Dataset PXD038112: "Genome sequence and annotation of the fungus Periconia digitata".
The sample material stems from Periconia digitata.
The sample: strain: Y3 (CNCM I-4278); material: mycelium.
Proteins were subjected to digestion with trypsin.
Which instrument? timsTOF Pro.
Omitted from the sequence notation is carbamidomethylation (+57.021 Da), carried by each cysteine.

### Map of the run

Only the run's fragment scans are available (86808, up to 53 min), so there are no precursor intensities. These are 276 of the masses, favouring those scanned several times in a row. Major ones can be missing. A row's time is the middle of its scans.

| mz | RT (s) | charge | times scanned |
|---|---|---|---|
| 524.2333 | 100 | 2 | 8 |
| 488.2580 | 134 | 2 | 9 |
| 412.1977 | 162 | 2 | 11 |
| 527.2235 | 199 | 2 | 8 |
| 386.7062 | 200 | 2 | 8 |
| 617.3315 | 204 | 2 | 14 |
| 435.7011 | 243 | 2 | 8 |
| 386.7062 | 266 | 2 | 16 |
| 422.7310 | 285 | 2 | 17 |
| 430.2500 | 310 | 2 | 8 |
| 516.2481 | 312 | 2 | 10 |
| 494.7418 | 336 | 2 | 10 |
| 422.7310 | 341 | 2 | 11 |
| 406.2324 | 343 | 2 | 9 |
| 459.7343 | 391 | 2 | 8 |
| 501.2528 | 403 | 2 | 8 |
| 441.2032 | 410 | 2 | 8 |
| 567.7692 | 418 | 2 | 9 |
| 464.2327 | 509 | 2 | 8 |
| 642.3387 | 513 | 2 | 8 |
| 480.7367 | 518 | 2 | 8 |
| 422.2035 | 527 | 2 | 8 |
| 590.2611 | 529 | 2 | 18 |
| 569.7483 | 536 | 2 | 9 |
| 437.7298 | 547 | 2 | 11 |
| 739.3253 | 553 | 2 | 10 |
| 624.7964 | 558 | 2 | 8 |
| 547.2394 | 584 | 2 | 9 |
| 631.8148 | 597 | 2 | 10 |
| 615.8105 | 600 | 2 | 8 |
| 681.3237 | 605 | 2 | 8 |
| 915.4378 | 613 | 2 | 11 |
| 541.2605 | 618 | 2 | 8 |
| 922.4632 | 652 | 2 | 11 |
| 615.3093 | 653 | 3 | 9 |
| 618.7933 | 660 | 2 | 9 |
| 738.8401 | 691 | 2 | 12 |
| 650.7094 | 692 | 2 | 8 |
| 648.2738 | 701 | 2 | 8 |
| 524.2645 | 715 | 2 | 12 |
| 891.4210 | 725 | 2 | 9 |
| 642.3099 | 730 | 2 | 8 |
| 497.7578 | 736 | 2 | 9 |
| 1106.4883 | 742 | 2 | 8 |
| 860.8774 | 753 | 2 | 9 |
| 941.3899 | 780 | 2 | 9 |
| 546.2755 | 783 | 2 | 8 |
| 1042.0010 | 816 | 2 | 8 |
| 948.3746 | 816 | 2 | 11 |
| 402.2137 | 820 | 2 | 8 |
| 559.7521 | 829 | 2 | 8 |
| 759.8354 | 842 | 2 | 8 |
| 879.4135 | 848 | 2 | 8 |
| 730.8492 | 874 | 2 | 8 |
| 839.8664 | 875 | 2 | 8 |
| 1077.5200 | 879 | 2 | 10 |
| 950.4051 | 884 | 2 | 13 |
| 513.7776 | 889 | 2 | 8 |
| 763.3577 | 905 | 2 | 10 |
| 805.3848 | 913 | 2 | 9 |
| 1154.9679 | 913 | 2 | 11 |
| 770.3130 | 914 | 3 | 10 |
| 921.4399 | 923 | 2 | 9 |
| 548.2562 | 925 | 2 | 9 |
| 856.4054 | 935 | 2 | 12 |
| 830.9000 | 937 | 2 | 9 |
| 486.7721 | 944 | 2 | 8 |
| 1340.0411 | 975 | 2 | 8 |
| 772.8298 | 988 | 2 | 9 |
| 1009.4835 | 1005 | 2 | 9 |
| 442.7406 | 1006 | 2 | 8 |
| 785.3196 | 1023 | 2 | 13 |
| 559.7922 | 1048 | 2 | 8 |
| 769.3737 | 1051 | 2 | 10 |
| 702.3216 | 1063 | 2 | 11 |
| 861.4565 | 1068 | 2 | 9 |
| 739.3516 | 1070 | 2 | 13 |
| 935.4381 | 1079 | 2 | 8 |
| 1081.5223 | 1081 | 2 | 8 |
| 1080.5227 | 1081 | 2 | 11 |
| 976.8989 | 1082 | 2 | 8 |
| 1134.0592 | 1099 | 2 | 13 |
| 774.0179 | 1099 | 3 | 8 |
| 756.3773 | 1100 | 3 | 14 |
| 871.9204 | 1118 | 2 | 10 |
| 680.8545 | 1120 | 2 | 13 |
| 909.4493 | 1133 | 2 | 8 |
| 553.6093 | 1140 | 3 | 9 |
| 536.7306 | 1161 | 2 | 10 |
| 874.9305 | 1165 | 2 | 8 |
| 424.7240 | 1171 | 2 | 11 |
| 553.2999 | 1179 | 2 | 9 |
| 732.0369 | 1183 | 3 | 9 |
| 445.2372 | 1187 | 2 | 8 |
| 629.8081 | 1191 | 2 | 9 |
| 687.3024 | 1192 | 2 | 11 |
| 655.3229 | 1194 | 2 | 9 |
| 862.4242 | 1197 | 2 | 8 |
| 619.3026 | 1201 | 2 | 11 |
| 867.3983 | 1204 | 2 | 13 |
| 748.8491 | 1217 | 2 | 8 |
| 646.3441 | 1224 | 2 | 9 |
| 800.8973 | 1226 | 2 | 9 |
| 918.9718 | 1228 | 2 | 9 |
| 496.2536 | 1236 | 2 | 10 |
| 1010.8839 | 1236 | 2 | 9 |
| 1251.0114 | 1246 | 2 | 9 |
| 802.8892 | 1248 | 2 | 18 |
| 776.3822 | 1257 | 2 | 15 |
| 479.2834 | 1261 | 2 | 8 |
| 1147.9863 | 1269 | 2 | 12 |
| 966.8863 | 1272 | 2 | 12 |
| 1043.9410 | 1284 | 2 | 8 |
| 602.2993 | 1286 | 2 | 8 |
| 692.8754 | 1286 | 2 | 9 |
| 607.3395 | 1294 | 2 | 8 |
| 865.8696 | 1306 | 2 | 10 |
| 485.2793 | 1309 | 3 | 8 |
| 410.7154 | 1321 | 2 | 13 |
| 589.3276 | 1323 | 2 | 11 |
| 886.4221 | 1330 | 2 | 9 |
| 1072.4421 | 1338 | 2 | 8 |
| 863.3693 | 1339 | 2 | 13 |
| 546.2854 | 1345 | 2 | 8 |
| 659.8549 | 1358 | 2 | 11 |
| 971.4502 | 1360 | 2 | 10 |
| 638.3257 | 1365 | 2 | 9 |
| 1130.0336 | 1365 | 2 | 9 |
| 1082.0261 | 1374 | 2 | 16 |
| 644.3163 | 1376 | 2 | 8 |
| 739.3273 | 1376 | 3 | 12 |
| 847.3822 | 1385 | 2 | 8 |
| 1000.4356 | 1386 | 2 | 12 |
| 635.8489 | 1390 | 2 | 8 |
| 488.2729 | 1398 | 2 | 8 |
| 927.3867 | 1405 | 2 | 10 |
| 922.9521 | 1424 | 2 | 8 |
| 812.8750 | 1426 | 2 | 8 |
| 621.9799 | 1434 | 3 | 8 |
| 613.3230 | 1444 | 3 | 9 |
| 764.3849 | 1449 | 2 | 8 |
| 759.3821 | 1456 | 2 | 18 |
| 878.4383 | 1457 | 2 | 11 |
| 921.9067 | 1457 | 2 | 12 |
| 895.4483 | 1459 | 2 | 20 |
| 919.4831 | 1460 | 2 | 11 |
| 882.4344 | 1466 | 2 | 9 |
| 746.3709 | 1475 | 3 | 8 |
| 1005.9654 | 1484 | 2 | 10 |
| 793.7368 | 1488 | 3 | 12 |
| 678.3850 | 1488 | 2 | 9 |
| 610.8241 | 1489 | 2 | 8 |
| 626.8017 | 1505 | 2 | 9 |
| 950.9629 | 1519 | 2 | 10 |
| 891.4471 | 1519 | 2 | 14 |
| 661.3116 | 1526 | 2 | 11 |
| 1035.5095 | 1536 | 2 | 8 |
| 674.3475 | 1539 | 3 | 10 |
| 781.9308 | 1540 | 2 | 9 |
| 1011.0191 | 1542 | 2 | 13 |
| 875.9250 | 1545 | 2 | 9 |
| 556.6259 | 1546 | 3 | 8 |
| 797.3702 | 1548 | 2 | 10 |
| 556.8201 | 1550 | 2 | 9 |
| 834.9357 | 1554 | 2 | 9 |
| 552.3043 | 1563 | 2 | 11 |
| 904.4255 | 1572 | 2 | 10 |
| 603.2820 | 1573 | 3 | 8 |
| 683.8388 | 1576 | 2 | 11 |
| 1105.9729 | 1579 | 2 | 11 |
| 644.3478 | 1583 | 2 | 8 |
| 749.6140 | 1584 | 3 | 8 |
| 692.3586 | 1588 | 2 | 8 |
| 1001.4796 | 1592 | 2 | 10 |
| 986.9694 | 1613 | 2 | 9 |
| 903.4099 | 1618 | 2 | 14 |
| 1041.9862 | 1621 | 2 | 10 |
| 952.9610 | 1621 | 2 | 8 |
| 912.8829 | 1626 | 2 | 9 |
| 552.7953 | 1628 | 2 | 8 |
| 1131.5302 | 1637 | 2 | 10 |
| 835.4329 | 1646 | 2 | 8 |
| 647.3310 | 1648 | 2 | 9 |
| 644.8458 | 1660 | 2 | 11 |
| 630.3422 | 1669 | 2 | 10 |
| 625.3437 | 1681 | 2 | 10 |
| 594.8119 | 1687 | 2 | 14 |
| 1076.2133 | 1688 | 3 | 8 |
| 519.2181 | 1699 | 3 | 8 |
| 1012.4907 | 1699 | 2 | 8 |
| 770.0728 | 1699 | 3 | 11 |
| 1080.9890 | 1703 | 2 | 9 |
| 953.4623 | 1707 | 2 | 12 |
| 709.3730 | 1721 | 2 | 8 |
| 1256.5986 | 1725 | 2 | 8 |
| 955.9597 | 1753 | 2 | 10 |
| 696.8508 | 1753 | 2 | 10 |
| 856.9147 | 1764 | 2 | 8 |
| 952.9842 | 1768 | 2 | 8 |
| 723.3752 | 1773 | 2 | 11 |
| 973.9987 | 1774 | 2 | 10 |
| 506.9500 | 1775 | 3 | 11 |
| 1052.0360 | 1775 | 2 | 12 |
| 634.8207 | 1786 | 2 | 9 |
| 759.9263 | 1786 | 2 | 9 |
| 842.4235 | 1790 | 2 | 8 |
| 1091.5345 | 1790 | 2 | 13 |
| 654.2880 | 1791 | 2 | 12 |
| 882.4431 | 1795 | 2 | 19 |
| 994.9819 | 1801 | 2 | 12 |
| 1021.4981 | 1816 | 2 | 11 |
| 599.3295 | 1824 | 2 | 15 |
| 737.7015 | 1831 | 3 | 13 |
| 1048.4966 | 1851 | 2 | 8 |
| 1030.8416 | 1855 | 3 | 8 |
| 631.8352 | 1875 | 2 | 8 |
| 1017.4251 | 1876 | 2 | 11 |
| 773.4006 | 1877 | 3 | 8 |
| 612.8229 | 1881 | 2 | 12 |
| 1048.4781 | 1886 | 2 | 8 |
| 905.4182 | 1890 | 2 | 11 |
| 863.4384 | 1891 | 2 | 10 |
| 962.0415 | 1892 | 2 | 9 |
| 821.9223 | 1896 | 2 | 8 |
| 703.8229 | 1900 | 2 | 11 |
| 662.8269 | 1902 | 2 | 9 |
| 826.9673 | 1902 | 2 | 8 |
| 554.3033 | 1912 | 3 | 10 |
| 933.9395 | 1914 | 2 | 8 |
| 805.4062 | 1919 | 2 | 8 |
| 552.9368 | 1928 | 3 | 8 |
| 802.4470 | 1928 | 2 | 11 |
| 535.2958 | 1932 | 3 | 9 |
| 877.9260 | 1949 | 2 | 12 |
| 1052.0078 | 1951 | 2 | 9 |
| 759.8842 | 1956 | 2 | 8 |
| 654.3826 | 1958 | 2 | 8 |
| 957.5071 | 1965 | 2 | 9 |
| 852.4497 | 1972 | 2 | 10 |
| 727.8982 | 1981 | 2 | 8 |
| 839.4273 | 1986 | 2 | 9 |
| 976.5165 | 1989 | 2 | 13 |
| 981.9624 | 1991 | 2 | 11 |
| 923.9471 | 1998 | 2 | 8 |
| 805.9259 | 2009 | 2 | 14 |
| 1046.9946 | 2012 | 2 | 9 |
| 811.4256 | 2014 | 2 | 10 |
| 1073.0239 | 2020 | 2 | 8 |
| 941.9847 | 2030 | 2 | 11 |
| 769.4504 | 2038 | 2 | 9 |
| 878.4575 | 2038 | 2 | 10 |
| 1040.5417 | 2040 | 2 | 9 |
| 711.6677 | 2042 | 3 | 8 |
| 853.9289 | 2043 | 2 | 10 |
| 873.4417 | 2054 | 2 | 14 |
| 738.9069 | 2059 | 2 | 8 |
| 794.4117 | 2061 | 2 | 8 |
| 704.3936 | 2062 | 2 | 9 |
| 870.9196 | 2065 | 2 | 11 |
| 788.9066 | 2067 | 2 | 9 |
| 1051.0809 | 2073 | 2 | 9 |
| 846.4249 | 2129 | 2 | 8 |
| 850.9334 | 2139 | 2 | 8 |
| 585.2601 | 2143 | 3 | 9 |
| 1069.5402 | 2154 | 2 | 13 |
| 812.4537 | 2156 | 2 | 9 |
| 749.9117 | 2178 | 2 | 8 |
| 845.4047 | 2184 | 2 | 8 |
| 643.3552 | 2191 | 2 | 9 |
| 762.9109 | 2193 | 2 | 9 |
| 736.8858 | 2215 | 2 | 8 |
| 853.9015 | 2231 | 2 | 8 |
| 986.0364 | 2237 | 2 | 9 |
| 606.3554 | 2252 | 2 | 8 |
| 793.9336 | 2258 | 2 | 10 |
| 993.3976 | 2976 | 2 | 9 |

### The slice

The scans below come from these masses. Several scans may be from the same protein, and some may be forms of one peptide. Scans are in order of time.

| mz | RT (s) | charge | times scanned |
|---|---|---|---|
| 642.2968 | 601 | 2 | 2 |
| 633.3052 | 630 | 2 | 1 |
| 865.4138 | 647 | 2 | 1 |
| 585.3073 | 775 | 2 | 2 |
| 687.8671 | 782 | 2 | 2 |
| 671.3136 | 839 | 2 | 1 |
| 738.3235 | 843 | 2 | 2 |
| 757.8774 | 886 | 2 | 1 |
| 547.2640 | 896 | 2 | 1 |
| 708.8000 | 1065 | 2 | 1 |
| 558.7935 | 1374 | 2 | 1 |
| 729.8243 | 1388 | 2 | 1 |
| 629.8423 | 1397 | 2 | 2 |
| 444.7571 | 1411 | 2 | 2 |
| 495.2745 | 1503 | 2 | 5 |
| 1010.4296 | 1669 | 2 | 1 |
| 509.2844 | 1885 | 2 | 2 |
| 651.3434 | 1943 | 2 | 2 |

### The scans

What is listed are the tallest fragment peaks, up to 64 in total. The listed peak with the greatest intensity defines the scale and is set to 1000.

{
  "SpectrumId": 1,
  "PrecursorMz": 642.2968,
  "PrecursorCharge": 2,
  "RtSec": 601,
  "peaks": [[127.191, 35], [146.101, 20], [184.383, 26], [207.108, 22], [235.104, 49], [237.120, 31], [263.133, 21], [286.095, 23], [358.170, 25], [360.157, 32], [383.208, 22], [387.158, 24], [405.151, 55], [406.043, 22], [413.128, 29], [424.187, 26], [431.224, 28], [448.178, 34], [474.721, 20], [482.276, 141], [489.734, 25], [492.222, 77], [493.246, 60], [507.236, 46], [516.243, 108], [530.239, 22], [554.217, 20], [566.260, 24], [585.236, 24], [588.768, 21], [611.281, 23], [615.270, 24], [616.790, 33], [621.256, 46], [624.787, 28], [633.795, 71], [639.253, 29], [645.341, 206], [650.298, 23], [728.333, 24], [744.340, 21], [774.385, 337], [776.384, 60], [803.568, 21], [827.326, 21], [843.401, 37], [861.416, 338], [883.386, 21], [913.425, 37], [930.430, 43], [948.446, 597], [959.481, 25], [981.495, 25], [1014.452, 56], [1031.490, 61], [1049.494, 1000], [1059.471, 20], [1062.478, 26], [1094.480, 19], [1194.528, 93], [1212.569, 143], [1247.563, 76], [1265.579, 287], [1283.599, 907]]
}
Fragment matches: {"y3 +HAR": 383.208, "y4 +V": 482.276, "y5 +Y": 645.341, "y6 +E": 774.385, "y7 +S": 861.416, "y8 +S": 948.446, "y8++": 474.721, "y9 +T": 1049.494, "y10 +Y": 1212.569, "b2 +AY": 235.104, "b6": 639.253, "y7-H2O": 843.401, "y8-H2O": 930.430, "y9-H2O": 1031.490, "y9-H2O++": 516.243, "y10-H2O": 1194.528, "b6-H2O": 621.256, "b8-H2O": 883.386, "a2": 207.108, "p-NH3++": 633.795}
Ranking:
* AYTSSEYVHAR (almost certain)
Protein: Breast carcinoma amplified sequence 2 (PDIGIT_LOCUS15730, A0A9W4UWK5)

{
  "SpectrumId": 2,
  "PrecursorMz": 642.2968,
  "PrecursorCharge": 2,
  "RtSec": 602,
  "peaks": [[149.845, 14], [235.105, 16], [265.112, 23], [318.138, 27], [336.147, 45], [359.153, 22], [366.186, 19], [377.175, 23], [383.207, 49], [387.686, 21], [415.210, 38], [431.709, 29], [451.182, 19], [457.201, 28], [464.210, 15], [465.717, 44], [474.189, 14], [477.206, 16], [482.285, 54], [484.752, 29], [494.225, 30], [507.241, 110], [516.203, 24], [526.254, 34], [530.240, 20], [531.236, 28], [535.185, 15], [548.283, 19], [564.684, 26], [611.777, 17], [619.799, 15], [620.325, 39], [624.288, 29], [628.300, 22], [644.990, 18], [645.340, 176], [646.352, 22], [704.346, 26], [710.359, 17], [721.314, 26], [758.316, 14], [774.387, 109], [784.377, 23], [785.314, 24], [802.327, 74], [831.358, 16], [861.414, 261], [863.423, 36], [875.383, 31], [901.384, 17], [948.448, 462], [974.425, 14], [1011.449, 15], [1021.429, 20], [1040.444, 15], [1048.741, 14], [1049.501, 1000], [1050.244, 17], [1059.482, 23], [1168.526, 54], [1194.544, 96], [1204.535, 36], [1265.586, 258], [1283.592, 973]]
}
The same precursor as scan 1 and at about the same time. Shared peaks include scan 1's b2, y3, y4, y5, y6, y7, y8 and y9.
Fragment matches: {"y3 +HAR": 383.207, "y4 +V": 482.285, "y5 +Y": 645.340, "y6 +E": 774.387, "y7 +S": 861.414, "y8 +S": 948.448, "y9 +T": 1049.501, "b2 +AY": 235.105, "b3 +T": 336.147, "b7": 802.327, "b8 +V": 901.384, "y3-NH3": 366.186, "y8-H2O++": 465.717, "y10-H2O": 1194.544, "b3-H2O": 318.138, "p": 1283.592}
Ranking:
* AYTSSEYVHAR (almost certain)
Protein: Breast carcinoma amplified sequence 2 (PDIGIT_LOCUS15730, A0A9W4UWK5)

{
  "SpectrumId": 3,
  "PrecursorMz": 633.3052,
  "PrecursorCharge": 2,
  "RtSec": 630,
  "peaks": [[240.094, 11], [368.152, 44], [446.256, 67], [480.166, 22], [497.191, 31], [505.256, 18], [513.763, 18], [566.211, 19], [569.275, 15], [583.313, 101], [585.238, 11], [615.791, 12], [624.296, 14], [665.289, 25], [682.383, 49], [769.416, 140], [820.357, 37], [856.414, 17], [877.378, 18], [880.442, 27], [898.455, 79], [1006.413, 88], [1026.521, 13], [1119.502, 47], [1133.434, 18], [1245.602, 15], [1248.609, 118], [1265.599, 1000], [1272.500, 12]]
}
Fragment matches: {"y4": 446.256, "y5 +H": 583.313, "y6 +V": 682.383, "y7 +S": 769.416, "y8 +E": 898.455, "y9 +Q": 1026.521, "y9++": 513.763, "b2 +(pyro)-QQ": 240.094, "b3 +Q": 368.152, "b4 +E": 497.191, "b7 +SVH": 820.357, "b8 +G": 877.378, "b9 +E": 1006.413, "b10 +I": 1119.502, "y8-H2O": 880.442, "y9-NH3++": 505.256, "y10-NH3++": 569.275, "b4-NH3": 480.166, "b5-H2O": 566.211, "b6-H2O": 665.289, "p-H2O++": 624.296, "p": 1265.599}
Ranking:
* (pyro)-QQQESVHGEIK (almost certain)
Protein: Breast carcinoma amplified sequence 2 (PDIGIT_LOCUS15730, A0A9W4UWK5)

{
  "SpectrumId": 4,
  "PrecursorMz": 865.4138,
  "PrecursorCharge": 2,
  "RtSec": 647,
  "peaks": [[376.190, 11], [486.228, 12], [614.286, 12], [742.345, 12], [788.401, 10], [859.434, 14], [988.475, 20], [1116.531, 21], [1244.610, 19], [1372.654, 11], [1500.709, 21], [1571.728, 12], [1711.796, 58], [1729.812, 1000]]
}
Fragment matches: {"y3 +SNR": 376.190, "y7": 788.401, "y8 +A": 859.434, "y9 +E": 988.475, "y11 +GA": 1116.531, "y15": 1372.654, "y17 +GA": 1500.709, "y18 +A": 1571.728, "b7": 486.228, "b9 +GA": 614.286, "b11 +GA": 742.345, "p": 1729.812}
Ranking:
* TGAGAGAGAGAEANQGLSNR (highly likely)
Protein: Replication protein A 32 kDa subunit (PDIGIT_LOCUS528, A0A9W4U4G4)

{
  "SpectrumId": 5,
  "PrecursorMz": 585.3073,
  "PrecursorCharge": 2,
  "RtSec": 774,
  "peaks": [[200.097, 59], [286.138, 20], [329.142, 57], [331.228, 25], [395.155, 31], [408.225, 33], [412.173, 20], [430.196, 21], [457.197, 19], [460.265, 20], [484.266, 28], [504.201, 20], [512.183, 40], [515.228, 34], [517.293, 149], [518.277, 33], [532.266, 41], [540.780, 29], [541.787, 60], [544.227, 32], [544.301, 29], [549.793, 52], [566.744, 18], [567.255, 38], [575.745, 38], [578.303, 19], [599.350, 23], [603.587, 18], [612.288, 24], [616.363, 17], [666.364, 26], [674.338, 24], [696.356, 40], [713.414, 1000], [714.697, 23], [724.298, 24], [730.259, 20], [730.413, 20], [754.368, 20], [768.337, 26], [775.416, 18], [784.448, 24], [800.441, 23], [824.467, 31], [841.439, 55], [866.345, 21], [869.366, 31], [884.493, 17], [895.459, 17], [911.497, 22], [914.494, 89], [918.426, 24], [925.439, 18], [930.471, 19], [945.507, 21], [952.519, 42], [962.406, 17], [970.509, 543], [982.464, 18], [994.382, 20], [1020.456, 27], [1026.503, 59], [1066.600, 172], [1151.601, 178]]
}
Fragment matches: {"y3 +LAK": 331.228, "y4 +E": 460.265, "y5 +G": 517.293, "y6 +V": 616.363, "y7 +P": 713.414, "y9 +EQ": 970.509, "y10++ +Q": 549.793, "b2 +AQ": 200.097, "b3 +E": 329.142, "b4 +Q": 457.197, "y9-H2O": 952.519, "y10-H2O++": 540.780, "int(VGE)": 286.138}
Ranking:
* AQEQPVGELAK (almost certain)
Protein: Replication protein A 32 kDa subunit (PDIGIT_LOCUS528, A0A9W4U4G4)

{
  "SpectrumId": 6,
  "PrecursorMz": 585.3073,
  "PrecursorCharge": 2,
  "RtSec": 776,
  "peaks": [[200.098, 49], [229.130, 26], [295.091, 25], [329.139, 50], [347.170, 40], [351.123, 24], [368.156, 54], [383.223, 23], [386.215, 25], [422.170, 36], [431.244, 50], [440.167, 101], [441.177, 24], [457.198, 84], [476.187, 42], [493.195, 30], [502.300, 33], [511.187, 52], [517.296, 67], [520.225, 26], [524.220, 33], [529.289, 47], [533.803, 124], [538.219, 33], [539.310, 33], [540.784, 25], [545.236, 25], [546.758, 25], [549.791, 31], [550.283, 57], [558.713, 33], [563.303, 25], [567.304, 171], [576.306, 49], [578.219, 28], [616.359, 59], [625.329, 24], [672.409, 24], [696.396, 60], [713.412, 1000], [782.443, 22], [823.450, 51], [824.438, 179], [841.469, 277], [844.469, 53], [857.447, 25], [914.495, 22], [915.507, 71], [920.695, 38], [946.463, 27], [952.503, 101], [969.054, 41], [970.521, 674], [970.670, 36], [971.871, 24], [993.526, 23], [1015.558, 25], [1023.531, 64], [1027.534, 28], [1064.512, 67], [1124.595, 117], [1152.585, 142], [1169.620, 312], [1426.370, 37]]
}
The same precursor as scan 5 and at about the same time. The peaks in common include that scan's b2, b3, b4, y5, y6, y7, y9 and y10++.
Fragment matches: {"y5": 517.296, "y6 +V": 616.359, "y7 +P": 713.412, "y8 +Q": 841.469, "y9 +E": 970.521, "y10++ +Q": 549.791, "b2 +AQ": 200.098, "b3 +E": 329.139, "b4 +Q": 457.198, "b10": 1023.531, "y7-NH3": 696.396, "y8-H2O": 823.450, "y8-NH3": 824.438, "y9-H2O": 952.503, "y10-H2O++": 540.784, "b4-NH3": 440.167, "p-H2O++": 576.306, "int(PVGELA)": 567.304}
Ranking:
* AQEQPVGELAK (almost certain)
Protein: Replication protein A 32 kDa subunit (PDIGIT_LOCUS528, A0A9W4U4G4)

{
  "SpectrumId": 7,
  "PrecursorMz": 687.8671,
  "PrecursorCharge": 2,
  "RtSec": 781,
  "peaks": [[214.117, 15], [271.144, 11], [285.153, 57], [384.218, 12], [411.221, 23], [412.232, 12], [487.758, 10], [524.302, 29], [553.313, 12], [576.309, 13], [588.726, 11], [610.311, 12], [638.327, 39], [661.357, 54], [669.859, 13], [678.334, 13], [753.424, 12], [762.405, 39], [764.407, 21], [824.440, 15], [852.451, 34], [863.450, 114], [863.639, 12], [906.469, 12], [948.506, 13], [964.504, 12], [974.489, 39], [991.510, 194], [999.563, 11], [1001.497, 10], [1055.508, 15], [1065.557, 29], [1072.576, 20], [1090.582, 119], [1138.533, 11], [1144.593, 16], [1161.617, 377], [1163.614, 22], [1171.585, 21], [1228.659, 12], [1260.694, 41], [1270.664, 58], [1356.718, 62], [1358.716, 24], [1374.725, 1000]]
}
Fragment matches: {"y3 +TYK": 411.221, "y4 +I": 524.302, "y5 +H": 661.357, "y6 +T": 762.405, "y7 +T": 863.450, "y8 +Q": 991.510, "y9 +V": 1090.582, "y10 +A": 1161.617, "y11 +V": 1260.694, "b2 +NV": 214.117, "b3 +A": 285.153, "b4 +V": 384.218, "b9": 964.504, "b10 +T": 1065.557, "y8-NH3": 974.489, "y9-H2O": 1072.576, "y10-NH3": 1144.593, "p": 1374.725}
Ranking:
* NVAVQTTHITYK (almost certain)
Protein: Replication protein A 32 kDa subunit (PDIGIT_LOCUS528, A0A9W4U4G4)

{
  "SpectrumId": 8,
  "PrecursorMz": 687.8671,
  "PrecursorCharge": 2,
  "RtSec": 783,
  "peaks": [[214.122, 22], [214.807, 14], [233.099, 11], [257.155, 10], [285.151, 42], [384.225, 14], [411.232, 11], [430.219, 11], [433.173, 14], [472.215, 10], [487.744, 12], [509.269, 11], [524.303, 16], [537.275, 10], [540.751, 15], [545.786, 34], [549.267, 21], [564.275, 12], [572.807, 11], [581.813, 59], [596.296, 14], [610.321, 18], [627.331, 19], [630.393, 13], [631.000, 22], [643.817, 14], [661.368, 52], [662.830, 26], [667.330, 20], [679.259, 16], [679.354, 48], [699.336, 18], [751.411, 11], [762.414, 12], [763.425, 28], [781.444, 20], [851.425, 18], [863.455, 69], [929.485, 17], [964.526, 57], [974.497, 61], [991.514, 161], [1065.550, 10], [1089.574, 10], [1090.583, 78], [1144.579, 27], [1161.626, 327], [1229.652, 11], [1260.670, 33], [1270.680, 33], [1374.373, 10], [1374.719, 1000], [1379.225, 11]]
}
Same precursor as scan 7 and at about the same time. The peaks in common include that scan's y4, y5, y6, y7, y8, y9, y10 and y11.
Fragment matches: {"y3 +TYK": 411.232, "y4 +I": 524.303, "y5 +H": 661.368, "y6 +T": 762.414, "y7 +T": 863.455, "y8 +Q": 991.514, "y9 +V": 1090.583, "y9++": 545.786, "y10 +A": 1161.626, "y11 +V": 1260.670, "b2 +NV": 214.122, "b3 +A": 285.151, "b4 +V": 384.225, "b8": 851.425, "b9 +I": 964.526, "b10 +T": 1065.550, "y8-NH3": 974.497, "y8-NH3++": 487.744, "y9-NH3++": 537.275, "y10-NH3": 1144.579, "y10-NH3++": 572.807, "b6-NH3": 596.296, "a3": 257.155, "p-NH3++": 679.354}
Ranking:
* NVAVQTTHITYK (almost certain)
Protein: Replication protein A 32 kDa subunit (PDIGIT_LOCUS528, A0A9W4U4G4)

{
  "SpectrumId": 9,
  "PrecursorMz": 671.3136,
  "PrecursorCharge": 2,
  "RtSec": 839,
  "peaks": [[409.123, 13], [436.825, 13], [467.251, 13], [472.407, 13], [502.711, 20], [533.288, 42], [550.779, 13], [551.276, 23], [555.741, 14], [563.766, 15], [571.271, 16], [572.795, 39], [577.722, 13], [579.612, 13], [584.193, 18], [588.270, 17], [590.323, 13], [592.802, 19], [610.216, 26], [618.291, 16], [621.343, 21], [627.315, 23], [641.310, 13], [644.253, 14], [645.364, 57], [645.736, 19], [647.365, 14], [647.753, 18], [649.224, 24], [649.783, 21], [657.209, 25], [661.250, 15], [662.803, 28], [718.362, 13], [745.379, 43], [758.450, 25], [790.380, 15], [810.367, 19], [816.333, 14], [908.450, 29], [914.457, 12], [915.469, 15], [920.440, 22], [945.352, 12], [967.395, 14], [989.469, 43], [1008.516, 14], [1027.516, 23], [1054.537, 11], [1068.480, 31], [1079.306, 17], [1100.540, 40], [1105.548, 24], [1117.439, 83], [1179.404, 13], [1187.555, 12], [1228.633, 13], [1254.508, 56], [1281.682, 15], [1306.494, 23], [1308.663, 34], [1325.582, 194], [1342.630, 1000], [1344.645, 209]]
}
Fragment matches: {"y6": 645.364, "y7 +L": 758.450, "b5": 584.193, "b7 +LI": 810.367, "p-NH3++": 662.803}
Ranking:
* SEDDHLIGSVNR (less likely)
Protein: Scramblase-domain-containing protein (PDIGIT_LOCUS3095, A0A9W4XFR2), if the peptide is right

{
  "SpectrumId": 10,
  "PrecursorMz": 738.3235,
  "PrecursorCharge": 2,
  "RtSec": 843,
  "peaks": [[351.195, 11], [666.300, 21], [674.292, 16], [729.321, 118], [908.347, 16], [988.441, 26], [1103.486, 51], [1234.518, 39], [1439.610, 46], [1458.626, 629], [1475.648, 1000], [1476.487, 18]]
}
Fragment matches: {"y3 +GFK": 351.195, "y6 +DAE": 666.300, "y9 +GHQ": 988.441, "y10 +D": 1103.486, "y11 +M": 1234.518, "y12++ +I": 674.292, "b8-NH3": 908.347, "p-H2O++": 729.321, "p": 1475.648}
Ranking:
* QIMDGHQDAEGFK (highly likely)
Protein: Replication protein A 32 kDa subunit (PDIGIT_LOCUS528, A0A9W4U4G4)

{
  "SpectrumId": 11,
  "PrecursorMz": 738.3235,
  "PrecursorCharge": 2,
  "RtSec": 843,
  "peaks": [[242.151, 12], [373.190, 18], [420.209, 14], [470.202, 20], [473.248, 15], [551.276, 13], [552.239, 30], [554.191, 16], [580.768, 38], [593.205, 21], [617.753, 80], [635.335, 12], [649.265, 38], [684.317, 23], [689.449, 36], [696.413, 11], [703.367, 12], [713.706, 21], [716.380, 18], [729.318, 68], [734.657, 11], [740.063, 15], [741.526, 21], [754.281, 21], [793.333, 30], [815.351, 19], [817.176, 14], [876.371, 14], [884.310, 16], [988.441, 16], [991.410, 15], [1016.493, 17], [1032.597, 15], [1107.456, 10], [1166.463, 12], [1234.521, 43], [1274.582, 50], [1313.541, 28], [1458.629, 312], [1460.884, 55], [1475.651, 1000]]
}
Fragment matches: {"y5": 551.276, "y9": 988.441, "y10++ +D": 552.239, "y11 +M": 1234.521, "y11++": 617.753, "b2 +QI": 242.151, "b3 +M": 373.190, "b4-H2O": 470.202, "b7-NH3": 793.333, "b10-H2O": 1107.456, "p-H2O++": 729.318, "p": 1475.651}
Ranking:
* QIMDGHQDAEGFK (highly likely)
Protein: Replication protein A 32 kDa subunit (PDIGIT_LOCUS528, A0A9W4U4G4)

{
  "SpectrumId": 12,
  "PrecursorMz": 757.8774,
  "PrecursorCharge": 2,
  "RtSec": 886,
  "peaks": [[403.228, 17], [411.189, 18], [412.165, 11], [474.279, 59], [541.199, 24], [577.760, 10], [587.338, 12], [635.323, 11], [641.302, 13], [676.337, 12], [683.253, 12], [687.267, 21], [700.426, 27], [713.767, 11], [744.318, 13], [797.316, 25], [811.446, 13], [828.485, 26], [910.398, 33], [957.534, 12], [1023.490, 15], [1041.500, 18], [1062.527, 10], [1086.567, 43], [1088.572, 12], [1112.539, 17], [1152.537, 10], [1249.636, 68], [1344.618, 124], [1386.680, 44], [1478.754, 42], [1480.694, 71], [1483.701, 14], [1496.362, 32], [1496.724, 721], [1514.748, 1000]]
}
Fragment matches: {"y4": 403.228, "y6 +IA": 587.338, "y7 +L": 700.426, "y8 +Q": 828.485, "y9 +E": 957.534, "y10 +E": 1086.567, "y11 +Y": 1249.636, "y12 +H": 1386.680, "b5": 687.267, "b8 +QLI": 1041.500, "b9 +A": 1112.539, "y8-NH3": 811.446, "b3-NH3": 412.165, "b4-NH3": 541.199, "b6-H2O": 797.316, "b7-H2O": 910.398, "b8-H2O": 1023.490, "b10-NH3": 1152.537, "p": 1514.748}
Ranking:
* QHYEEQLIAGAQK (almost certain)
Protein: WD repeat protein-like protein (PDIGIT_LOCUS595, A0A9W4XD86)

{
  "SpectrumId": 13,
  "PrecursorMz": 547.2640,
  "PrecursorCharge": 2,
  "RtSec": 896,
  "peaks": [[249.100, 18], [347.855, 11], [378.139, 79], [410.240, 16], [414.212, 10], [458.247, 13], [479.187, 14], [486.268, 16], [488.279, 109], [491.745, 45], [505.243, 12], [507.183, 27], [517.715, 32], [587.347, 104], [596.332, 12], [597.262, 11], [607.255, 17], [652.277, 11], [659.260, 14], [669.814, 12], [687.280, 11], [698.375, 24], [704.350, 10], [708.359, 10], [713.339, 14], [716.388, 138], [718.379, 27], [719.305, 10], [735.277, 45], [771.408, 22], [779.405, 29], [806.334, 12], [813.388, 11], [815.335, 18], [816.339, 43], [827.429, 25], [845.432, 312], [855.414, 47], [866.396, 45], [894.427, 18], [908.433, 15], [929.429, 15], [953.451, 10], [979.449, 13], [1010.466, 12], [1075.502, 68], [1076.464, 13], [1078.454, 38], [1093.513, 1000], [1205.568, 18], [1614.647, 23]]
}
Fragment matches: {"y4": 488.279, "y5 +V": 587.347, "y6 +E": 716.388, "y7 +E": 845.432, "y8++ +H": 491.745, "b2 +(pyro)-QH": 249.100, "b3 +E": 378.139, "b4 +E": 507.183, "b6 +VE": 735.277, "b7 +A": 806.334, "y6-H2O": 698.375, "y7-H2O": 827.429, "y7-H2O++": 414.212, "a4": 479.187}
Ranking:
* (pyro)-QHEEVEALR (almost certain)
Protein: Breast carcinoma amplified sequence 2 (PDIGIT_LOCUS15730, A0A9W4UWK5)

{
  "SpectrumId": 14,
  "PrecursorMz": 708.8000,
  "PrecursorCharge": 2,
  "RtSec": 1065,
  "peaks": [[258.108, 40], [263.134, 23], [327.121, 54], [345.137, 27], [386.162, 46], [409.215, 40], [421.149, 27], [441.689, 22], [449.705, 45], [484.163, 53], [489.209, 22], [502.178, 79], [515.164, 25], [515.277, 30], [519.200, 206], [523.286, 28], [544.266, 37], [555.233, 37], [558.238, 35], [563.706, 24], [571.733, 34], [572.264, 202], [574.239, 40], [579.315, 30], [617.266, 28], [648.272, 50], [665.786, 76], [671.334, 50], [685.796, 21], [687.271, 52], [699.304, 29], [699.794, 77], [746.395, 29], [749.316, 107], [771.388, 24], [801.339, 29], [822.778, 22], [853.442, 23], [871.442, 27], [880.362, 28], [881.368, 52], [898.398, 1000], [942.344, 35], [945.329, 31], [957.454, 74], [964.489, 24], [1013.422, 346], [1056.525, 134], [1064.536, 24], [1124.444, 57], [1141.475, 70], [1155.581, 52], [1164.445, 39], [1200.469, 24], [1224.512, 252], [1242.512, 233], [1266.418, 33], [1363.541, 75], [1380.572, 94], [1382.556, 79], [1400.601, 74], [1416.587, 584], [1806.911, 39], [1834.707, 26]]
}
Fragment matches: {"y3 +FSR": 409.215, "y6 +NDY": 801.339, "y7 +P": 898.398, "y7++": 449.705, "y8 +D": 1013.422, "y9 +Q": 1141.475, "y10 +T": 1242.512, "b5": 519.200, "y7-NH3": 881.368, "y9-NH3": 1124.444, "y10-H2O": 1224.512, "b3-H2O": 258.108, "b4-H2O": 386.162, "b5-NH3": 502.178, "p-H2O++": 699.794, "p": 1416.587, "int(TQD)": 345.137}
Ranking:
* SSTQDPNDYFSR (almost certain)
Protein: WD repeat protein-like protein (PDIGIT_LOCUS595, A0A9W4XD86)
Probably co-isolated: YVVVADQQPVGDK, charge 2, m/z 709.36; its peaks: b2 263.134, y5 515.277, y7 771.388, y9 957.454, y10 1056.525

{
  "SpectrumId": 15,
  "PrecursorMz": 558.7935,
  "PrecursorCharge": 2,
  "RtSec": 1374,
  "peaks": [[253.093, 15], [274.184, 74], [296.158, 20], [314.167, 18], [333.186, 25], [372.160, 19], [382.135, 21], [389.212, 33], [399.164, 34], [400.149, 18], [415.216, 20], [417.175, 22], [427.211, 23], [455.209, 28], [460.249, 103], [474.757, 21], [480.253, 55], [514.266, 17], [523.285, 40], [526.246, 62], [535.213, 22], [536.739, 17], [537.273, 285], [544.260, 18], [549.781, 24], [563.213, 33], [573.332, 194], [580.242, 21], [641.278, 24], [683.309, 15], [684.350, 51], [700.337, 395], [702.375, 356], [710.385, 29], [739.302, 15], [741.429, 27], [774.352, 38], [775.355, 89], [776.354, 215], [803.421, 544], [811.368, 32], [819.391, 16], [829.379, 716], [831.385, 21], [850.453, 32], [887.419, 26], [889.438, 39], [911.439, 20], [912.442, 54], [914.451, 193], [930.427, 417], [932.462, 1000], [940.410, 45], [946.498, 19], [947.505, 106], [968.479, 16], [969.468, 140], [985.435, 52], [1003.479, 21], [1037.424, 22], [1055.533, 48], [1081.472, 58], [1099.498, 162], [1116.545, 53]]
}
Fragment matches: {"y2 +VR": 274.184, "y3 +D": 389.212, "y4 +A": 460.249, "y5 +L": 573.332, "y6 +E": 702.375, "y7 +T": 803.421, "y8 +E": 932.462, "b3 +AIE": 314.167, "b4 +T": 415.216, "b5 +E": 544.260, "y8-H2O": 914.451, "y9-H2O++": 514.266, "b3-H2O": 296.158, "b5-H2O": 526.246}
Ranking:
* AIETELADVR (almost certain)
Protein: Breast carcinoma amplified sequence 2 (PDIGIT_LOCUS15730, A0A9W4UWK5)
Probably co-isolated: WTEYGFASR, charge 2, m/z 558.75; its peaks: y3 333.186, b3 417.175, y4 480.253, y5 537.273, y6 700.337, y7 829.379, y8 930.427

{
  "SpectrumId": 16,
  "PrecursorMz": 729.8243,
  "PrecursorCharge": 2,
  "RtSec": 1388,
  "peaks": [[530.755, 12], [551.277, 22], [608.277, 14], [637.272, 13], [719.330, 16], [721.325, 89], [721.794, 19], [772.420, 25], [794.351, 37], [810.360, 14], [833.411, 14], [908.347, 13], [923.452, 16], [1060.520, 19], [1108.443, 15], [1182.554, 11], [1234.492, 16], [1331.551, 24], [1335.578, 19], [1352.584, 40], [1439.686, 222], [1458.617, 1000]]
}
Fragment matches: {"y5": 551.277, "y11": 1234.492, "b8": 908.347, "b10 +AE": 1108.443}
Ranking:
* (pyro)-QIMDGHQDAEGFK (highly likely)
Protein: Replication protein A 32 kDa subunit (PDIGIT_LOCUS528, A0A9W4U4G4)

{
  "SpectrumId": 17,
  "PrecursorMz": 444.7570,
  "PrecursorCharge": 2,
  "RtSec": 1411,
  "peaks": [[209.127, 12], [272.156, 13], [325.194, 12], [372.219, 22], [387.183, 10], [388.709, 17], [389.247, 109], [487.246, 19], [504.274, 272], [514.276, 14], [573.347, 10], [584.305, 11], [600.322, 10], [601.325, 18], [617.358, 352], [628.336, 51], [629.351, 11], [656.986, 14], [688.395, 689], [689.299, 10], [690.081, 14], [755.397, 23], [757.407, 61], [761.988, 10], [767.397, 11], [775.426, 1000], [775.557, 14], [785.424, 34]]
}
Fragment matches: {"y3 +LTR": 389.247, "y4 +D": 504.274, "y5 +I": 617.358, "y6 +A": 688.395, "y7 +S": 775.426, "b3 +LSA": 272.156, "y3-NH3": 372.219, "y4-NH3": 487.246, "int(SAID)": 387.183}
Ranking:
* LSAIDLTR (highly likely)
Protein: Breast carcinoma amplified sequence 2 (PDIGIT_LOCUS15730, A0A9W4UWK5)

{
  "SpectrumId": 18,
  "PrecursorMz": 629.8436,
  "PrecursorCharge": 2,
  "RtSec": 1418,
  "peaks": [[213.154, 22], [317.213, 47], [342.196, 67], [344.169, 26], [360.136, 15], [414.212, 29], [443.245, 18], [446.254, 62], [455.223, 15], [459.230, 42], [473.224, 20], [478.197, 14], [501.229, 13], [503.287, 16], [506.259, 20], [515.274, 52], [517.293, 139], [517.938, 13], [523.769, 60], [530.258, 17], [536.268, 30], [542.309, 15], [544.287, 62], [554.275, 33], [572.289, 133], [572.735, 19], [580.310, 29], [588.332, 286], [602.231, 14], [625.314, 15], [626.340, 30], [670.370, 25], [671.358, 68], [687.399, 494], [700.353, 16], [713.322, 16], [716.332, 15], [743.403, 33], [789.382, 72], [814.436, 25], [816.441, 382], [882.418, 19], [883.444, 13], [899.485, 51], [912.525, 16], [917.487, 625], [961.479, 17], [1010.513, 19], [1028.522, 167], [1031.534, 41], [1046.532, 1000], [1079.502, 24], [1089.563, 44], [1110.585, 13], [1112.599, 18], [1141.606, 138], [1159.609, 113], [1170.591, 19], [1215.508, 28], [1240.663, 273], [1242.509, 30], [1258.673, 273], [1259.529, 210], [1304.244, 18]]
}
Fragment matches: {"y3 +GLK": 317.213, "y4 +E": 446.254, "y5 +A": 517.293, "y6 +A": 588.332, "y7 +V": 687.399, "y8 +E": 816.441, "y9 +T": 917.487, "y10 +E": 1046.532, "y10++": 523.769, "y11 +L": 1159.609, "y11++": 580.310, "b3 +VLE": 342.196, "b4 +T": 443.245, "b5 +E": 572.289, "b6 +V": 671.358, "y7-NH3": 670.370, "y9-H2O": 899.485, "y10-H2O": 1028.522, "y11-H2O": 1141.606, "b5-H2O": 554.275, "p": 1258.673, "int(ETE)": 360.136, "int(LETE)": 473.224}
Ranking:
* VLETEVAAEGLK (almost certain)
Protein: Breast carcinoma amplified sequence 2 (PDIGIT_LOCUS15730, A0A9W4UWK5)

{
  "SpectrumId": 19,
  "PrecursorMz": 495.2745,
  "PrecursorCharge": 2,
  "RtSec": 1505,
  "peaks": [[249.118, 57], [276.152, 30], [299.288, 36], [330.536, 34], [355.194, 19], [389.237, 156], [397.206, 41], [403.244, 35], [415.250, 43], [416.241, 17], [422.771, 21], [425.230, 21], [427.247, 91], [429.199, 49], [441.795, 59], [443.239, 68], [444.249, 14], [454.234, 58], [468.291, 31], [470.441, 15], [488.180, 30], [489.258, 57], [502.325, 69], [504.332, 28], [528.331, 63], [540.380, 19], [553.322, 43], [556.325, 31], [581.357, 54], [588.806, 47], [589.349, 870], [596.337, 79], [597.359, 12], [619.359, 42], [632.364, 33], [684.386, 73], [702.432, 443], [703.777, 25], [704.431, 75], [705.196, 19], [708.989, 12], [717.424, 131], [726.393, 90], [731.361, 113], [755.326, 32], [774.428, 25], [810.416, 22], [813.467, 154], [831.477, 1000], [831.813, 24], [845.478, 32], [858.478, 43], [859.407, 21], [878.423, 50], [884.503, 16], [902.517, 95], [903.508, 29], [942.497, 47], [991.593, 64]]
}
Fragment matches: {"y2 +EK": 276.152, "y3 +L": 389.237, "y4 +L": 502.325, "y5 +S": 589.349, "y6 +L": 702.432, "y7 +E": 831.477, "y7++": 416.241, "y8 +A": 902.517, "y7-H2O": 813.467, "y8-H2O": 884.503, "y8-NH3++": 443.239}
Ranking:
* SAELSLLEK (almost certain)
Protein: Breast carcinoma amplified sequence 2 (PDIGIT_LOCUS15730, A0A9W4UWK5)

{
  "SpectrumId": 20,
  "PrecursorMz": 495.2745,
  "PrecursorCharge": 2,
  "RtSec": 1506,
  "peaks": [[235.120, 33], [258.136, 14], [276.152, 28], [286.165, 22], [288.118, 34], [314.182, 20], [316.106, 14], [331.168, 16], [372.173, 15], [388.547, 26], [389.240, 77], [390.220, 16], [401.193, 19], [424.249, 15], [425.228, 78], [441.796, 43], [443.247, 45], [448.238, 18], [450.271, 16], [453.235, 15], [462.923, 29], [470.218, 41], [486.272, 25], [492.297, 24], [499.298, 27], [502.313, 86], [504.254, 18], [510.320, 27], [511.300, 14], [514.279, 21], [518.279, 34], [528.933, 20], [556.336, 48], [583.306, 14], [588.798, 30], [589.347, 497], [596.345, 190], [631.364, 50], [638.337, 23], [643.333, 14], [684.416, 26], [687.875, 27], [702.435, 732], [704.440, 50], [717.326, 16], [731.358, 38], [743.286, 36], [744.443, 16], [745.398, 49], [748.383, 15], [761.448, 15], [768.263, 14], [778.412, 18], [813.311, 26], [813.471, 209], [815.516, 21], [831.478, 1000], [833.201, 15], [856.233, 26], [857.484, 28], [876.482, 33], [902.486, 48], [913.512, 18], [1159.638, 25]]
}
Same precursor as scan 19 and at about the same time. The peaks in common include that scan's y2, y3, y4, y5, y6 and y7.
Fragment matches: {"y2 +EK": 276.152, "y3 +L": 389.240, "y4 +L": 502.313, "y5 +S": 589.347, "y6 +L": 702.435, "y7 +E": 831.478, "b3 +SAE": 288.118, "b4 +L": 401.193, "y6-H2O": 684.416, "y7-H2O": 813.471, "y8-NH3++": 443.247, "b5-H2O": 470.218, "b6-H2O": 583.306, "p-H2O++": 486.272}
Ranking:
* SAELSLLEK (almost certain)
Protein: Breast carcinoma amplified sequence 2 (PDIGIT_LOCUS15730, A0A9W4UWK5)

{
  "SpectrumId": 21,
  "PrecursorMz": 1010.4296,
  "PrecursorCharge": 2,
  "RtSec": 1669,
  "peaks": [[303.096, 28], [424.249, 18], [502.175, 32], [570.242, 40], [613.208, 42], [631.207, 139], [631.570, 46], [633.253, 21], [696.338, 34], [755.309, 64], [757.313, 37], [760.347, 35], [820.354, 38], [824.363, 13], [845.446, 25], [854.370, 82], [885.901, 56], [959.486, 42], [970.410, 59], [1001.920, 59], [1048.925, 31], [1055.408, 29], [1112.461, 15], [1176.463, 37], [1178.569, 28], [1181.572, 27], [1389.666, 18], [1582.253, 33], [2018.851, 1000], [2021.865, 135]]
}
Fragment matches: {"y6": 755.309, "y7 +V": 854.370, "y10 +PNL": 1178.569, "y12 +PN": 1389.666, "y14++ +EE": 824.363, "b5": 502.175, "b6 +E": 631.207, "b6-H2O": 613.208, "p-NH3++": 1001.920}
Ranking:
* DADAEEPNPNLVEGAYCR (highly likely)
Protein: Replication protein A 32 kDa subunit (PDIGIT_LOCUS528, A0A9W4U4G4)

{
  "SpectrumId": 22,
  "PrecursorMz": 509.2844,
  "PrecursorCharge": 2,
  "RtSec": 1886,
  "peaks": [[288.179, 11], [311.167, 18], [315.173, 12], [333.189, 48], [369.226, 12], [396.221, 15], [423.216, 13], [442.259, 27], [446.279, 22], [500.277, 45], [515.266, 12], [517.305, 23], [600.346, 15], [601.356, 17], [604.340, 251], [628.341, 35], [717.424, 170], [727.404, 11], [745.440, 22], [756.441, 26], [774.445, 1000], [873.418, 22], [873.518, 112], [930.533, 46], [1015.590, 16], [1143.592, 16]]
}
Fragment matches: {"y5": 604.340, "y7 +VA": 774.445, "y8 +V": 873.518, "y9 +G": 930.533, "y7-H2O": 756.441, "b5-H2O": 396.221, "p-H2O++": 500.277}
Ranking:
* SGVVAKSDVR (more likely than not)
Protein: WD repeat protein-like protein (PDIGIT_LOCUS595, A0A9W4XD86), if the peptide is right

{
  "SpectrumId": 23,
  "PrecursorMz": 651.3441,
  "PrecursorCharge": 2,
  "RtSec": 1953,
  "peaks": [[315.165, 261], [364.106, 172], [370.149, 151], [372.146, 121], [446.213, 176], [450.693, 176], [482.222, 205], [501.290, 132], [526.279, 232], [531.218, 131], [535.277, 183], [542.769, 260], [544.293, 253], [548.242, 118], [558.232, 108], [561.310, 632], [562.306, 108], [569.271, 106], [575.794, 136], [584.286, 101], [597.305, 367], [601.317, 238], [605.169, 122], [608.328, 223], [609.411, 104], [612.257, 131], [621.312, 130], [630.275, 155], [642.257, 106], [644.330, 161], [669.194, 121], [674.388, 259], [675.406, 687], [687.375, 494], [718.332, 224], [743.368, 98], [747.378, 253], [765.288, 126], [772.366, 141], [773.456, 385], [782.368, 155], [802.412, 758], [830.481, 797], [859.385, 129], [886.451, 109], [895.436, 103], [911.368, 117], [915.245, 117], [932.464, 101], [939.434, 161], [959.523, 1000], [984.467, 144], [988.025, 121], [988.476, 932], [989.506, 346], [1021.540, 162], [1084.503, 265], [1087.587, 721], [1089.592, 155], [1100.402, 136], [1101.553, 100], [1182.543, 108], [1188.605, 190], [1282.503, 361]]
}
Fragment matches: {"y7": 687.375, "y8 +D": 802.412, "y9 +W": 988.476, "y10 +L": 1101.553, "y11 +S": 1188.605, "y3-NH3": 315.165, "y10-NH3++": 542.769, "b5-H2O": 597.305}
Ranking:
* ISLWDLNGAGQK (highly likely)
Protein: WD repeat protein-like protein (PDIGIT_LOCUS595, A0A9W4XD86)

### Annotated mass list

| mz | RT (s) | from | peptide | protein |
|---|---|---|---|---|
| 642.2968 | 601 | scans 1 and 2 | AYTSSEYVHAR | Breast carcinoma amplified sequence 2 (A0A9W4UWK5) |
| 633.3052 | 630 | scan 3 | (pyro)-QQQESVHGEIK | Breast carcinoma amplified sequence 2 (A0A9W4UWK5) |
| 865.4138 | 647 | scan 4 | TGAGAGAGAGAEANQGLSNR | Replication protein A 32 kDa subunit (A0A9W4U4G4) |
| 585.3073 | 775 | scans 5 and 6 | AQEQPVGELAK | Replication protein A 32 kDa subunit (A0A9W4U4G4) |
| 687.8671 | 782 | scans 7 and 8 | NVAVQTTHITYK | Replication protein A 32 kDa subunit (A0A9W4U4G4) |
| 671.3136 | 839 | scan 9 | SEDDHLIGSVNR (only a guess) | Scramblase-domain-containing protein (A0A9W4XFR2), if the peptide is right |
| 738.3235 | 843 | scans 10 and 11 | QIMDGHQDAEGFK | Replication protein A 32 kDa subunit (A0A9W4U4G4) |
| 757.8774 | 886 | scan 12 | QHYEEQLIAGAQK | WD repeat protein-like protein (A0A9W4XD86) |
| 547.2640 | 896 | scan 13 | (pyro)-QHEEVEALR | Breast carcinoma amplified sequence 2 (A0A9W4UWK5) |
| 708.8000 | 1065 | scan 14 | SSTQDPNDYFSR | WD repeat protein-like protein (A0A9W4XD86) |
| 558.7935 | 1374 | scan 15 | AIETELADVR | Breast carcinoma amplified sequence 2 (A0A9W4UWK5) |
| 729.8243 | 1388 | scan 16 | (pyro)-QIMDGHQDAEGFK | Replication protein A 32 kDa subunit (A0A9W4U4G4) |
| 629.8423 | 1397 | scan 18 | VLETEVAAEGLK | Breast carcinoma amplified sequence 2 (A0A9W4UWK5) |
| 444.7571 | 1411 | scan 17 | LSAIDLTR | Breast carcinoma amplified sequence 2 (A0A9W4UWK5) |
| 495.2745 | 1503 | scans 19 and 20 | SAELSLLEK | Breast carcinoma amplified sequence 2 (A0A9W4UWK5) |
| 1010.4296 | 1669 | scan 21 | DADAEEPNPNLVEGAYCR | Replication protein A 32 kDa subunit (A0A9W4U4G4) |
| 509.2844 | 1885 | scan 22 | SGVVAKSDVR (uncertain) | WD repeat protein-like protein (A0A9W4XD86), if the peptide is right |
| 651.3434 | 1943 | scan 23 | ISLWDLNGAGQK | WD repeat protein-like protein (A0A9W4XD86) |

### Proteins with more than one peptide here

- Scans 1, 2, 3, 13, 15, 17, 18, 19 and 20: 7 peptides of Breast carcinoma amplified sequence 2 (PDIGIT_LOCUS15730, A0A9W4UWK5). These scans cover residues 77-84, 116-135, 154-163, 165-173, 175-185 and 198-209 of its 221 residues.
- Scans 4, 5, 6, 7, 8, 10, 11, 16 and 21: 5 peptides of Replication protein A 32 kDa subunit (PDIGIT_LOCUS528, A0A9W4U4G4). These scans cover residues 91-103, 120-131, 146-163 and 214-244 of its 310 residues.
- Scans 12, 14 and 23: 3 peptides of WD repeat protein-like protein (PDIGIT_LOCUS595, A0A9W4XD86). These scans cover residues 159-170, 674-685 and 787-799 of its 1018 residues. Scan 22 may belong here too.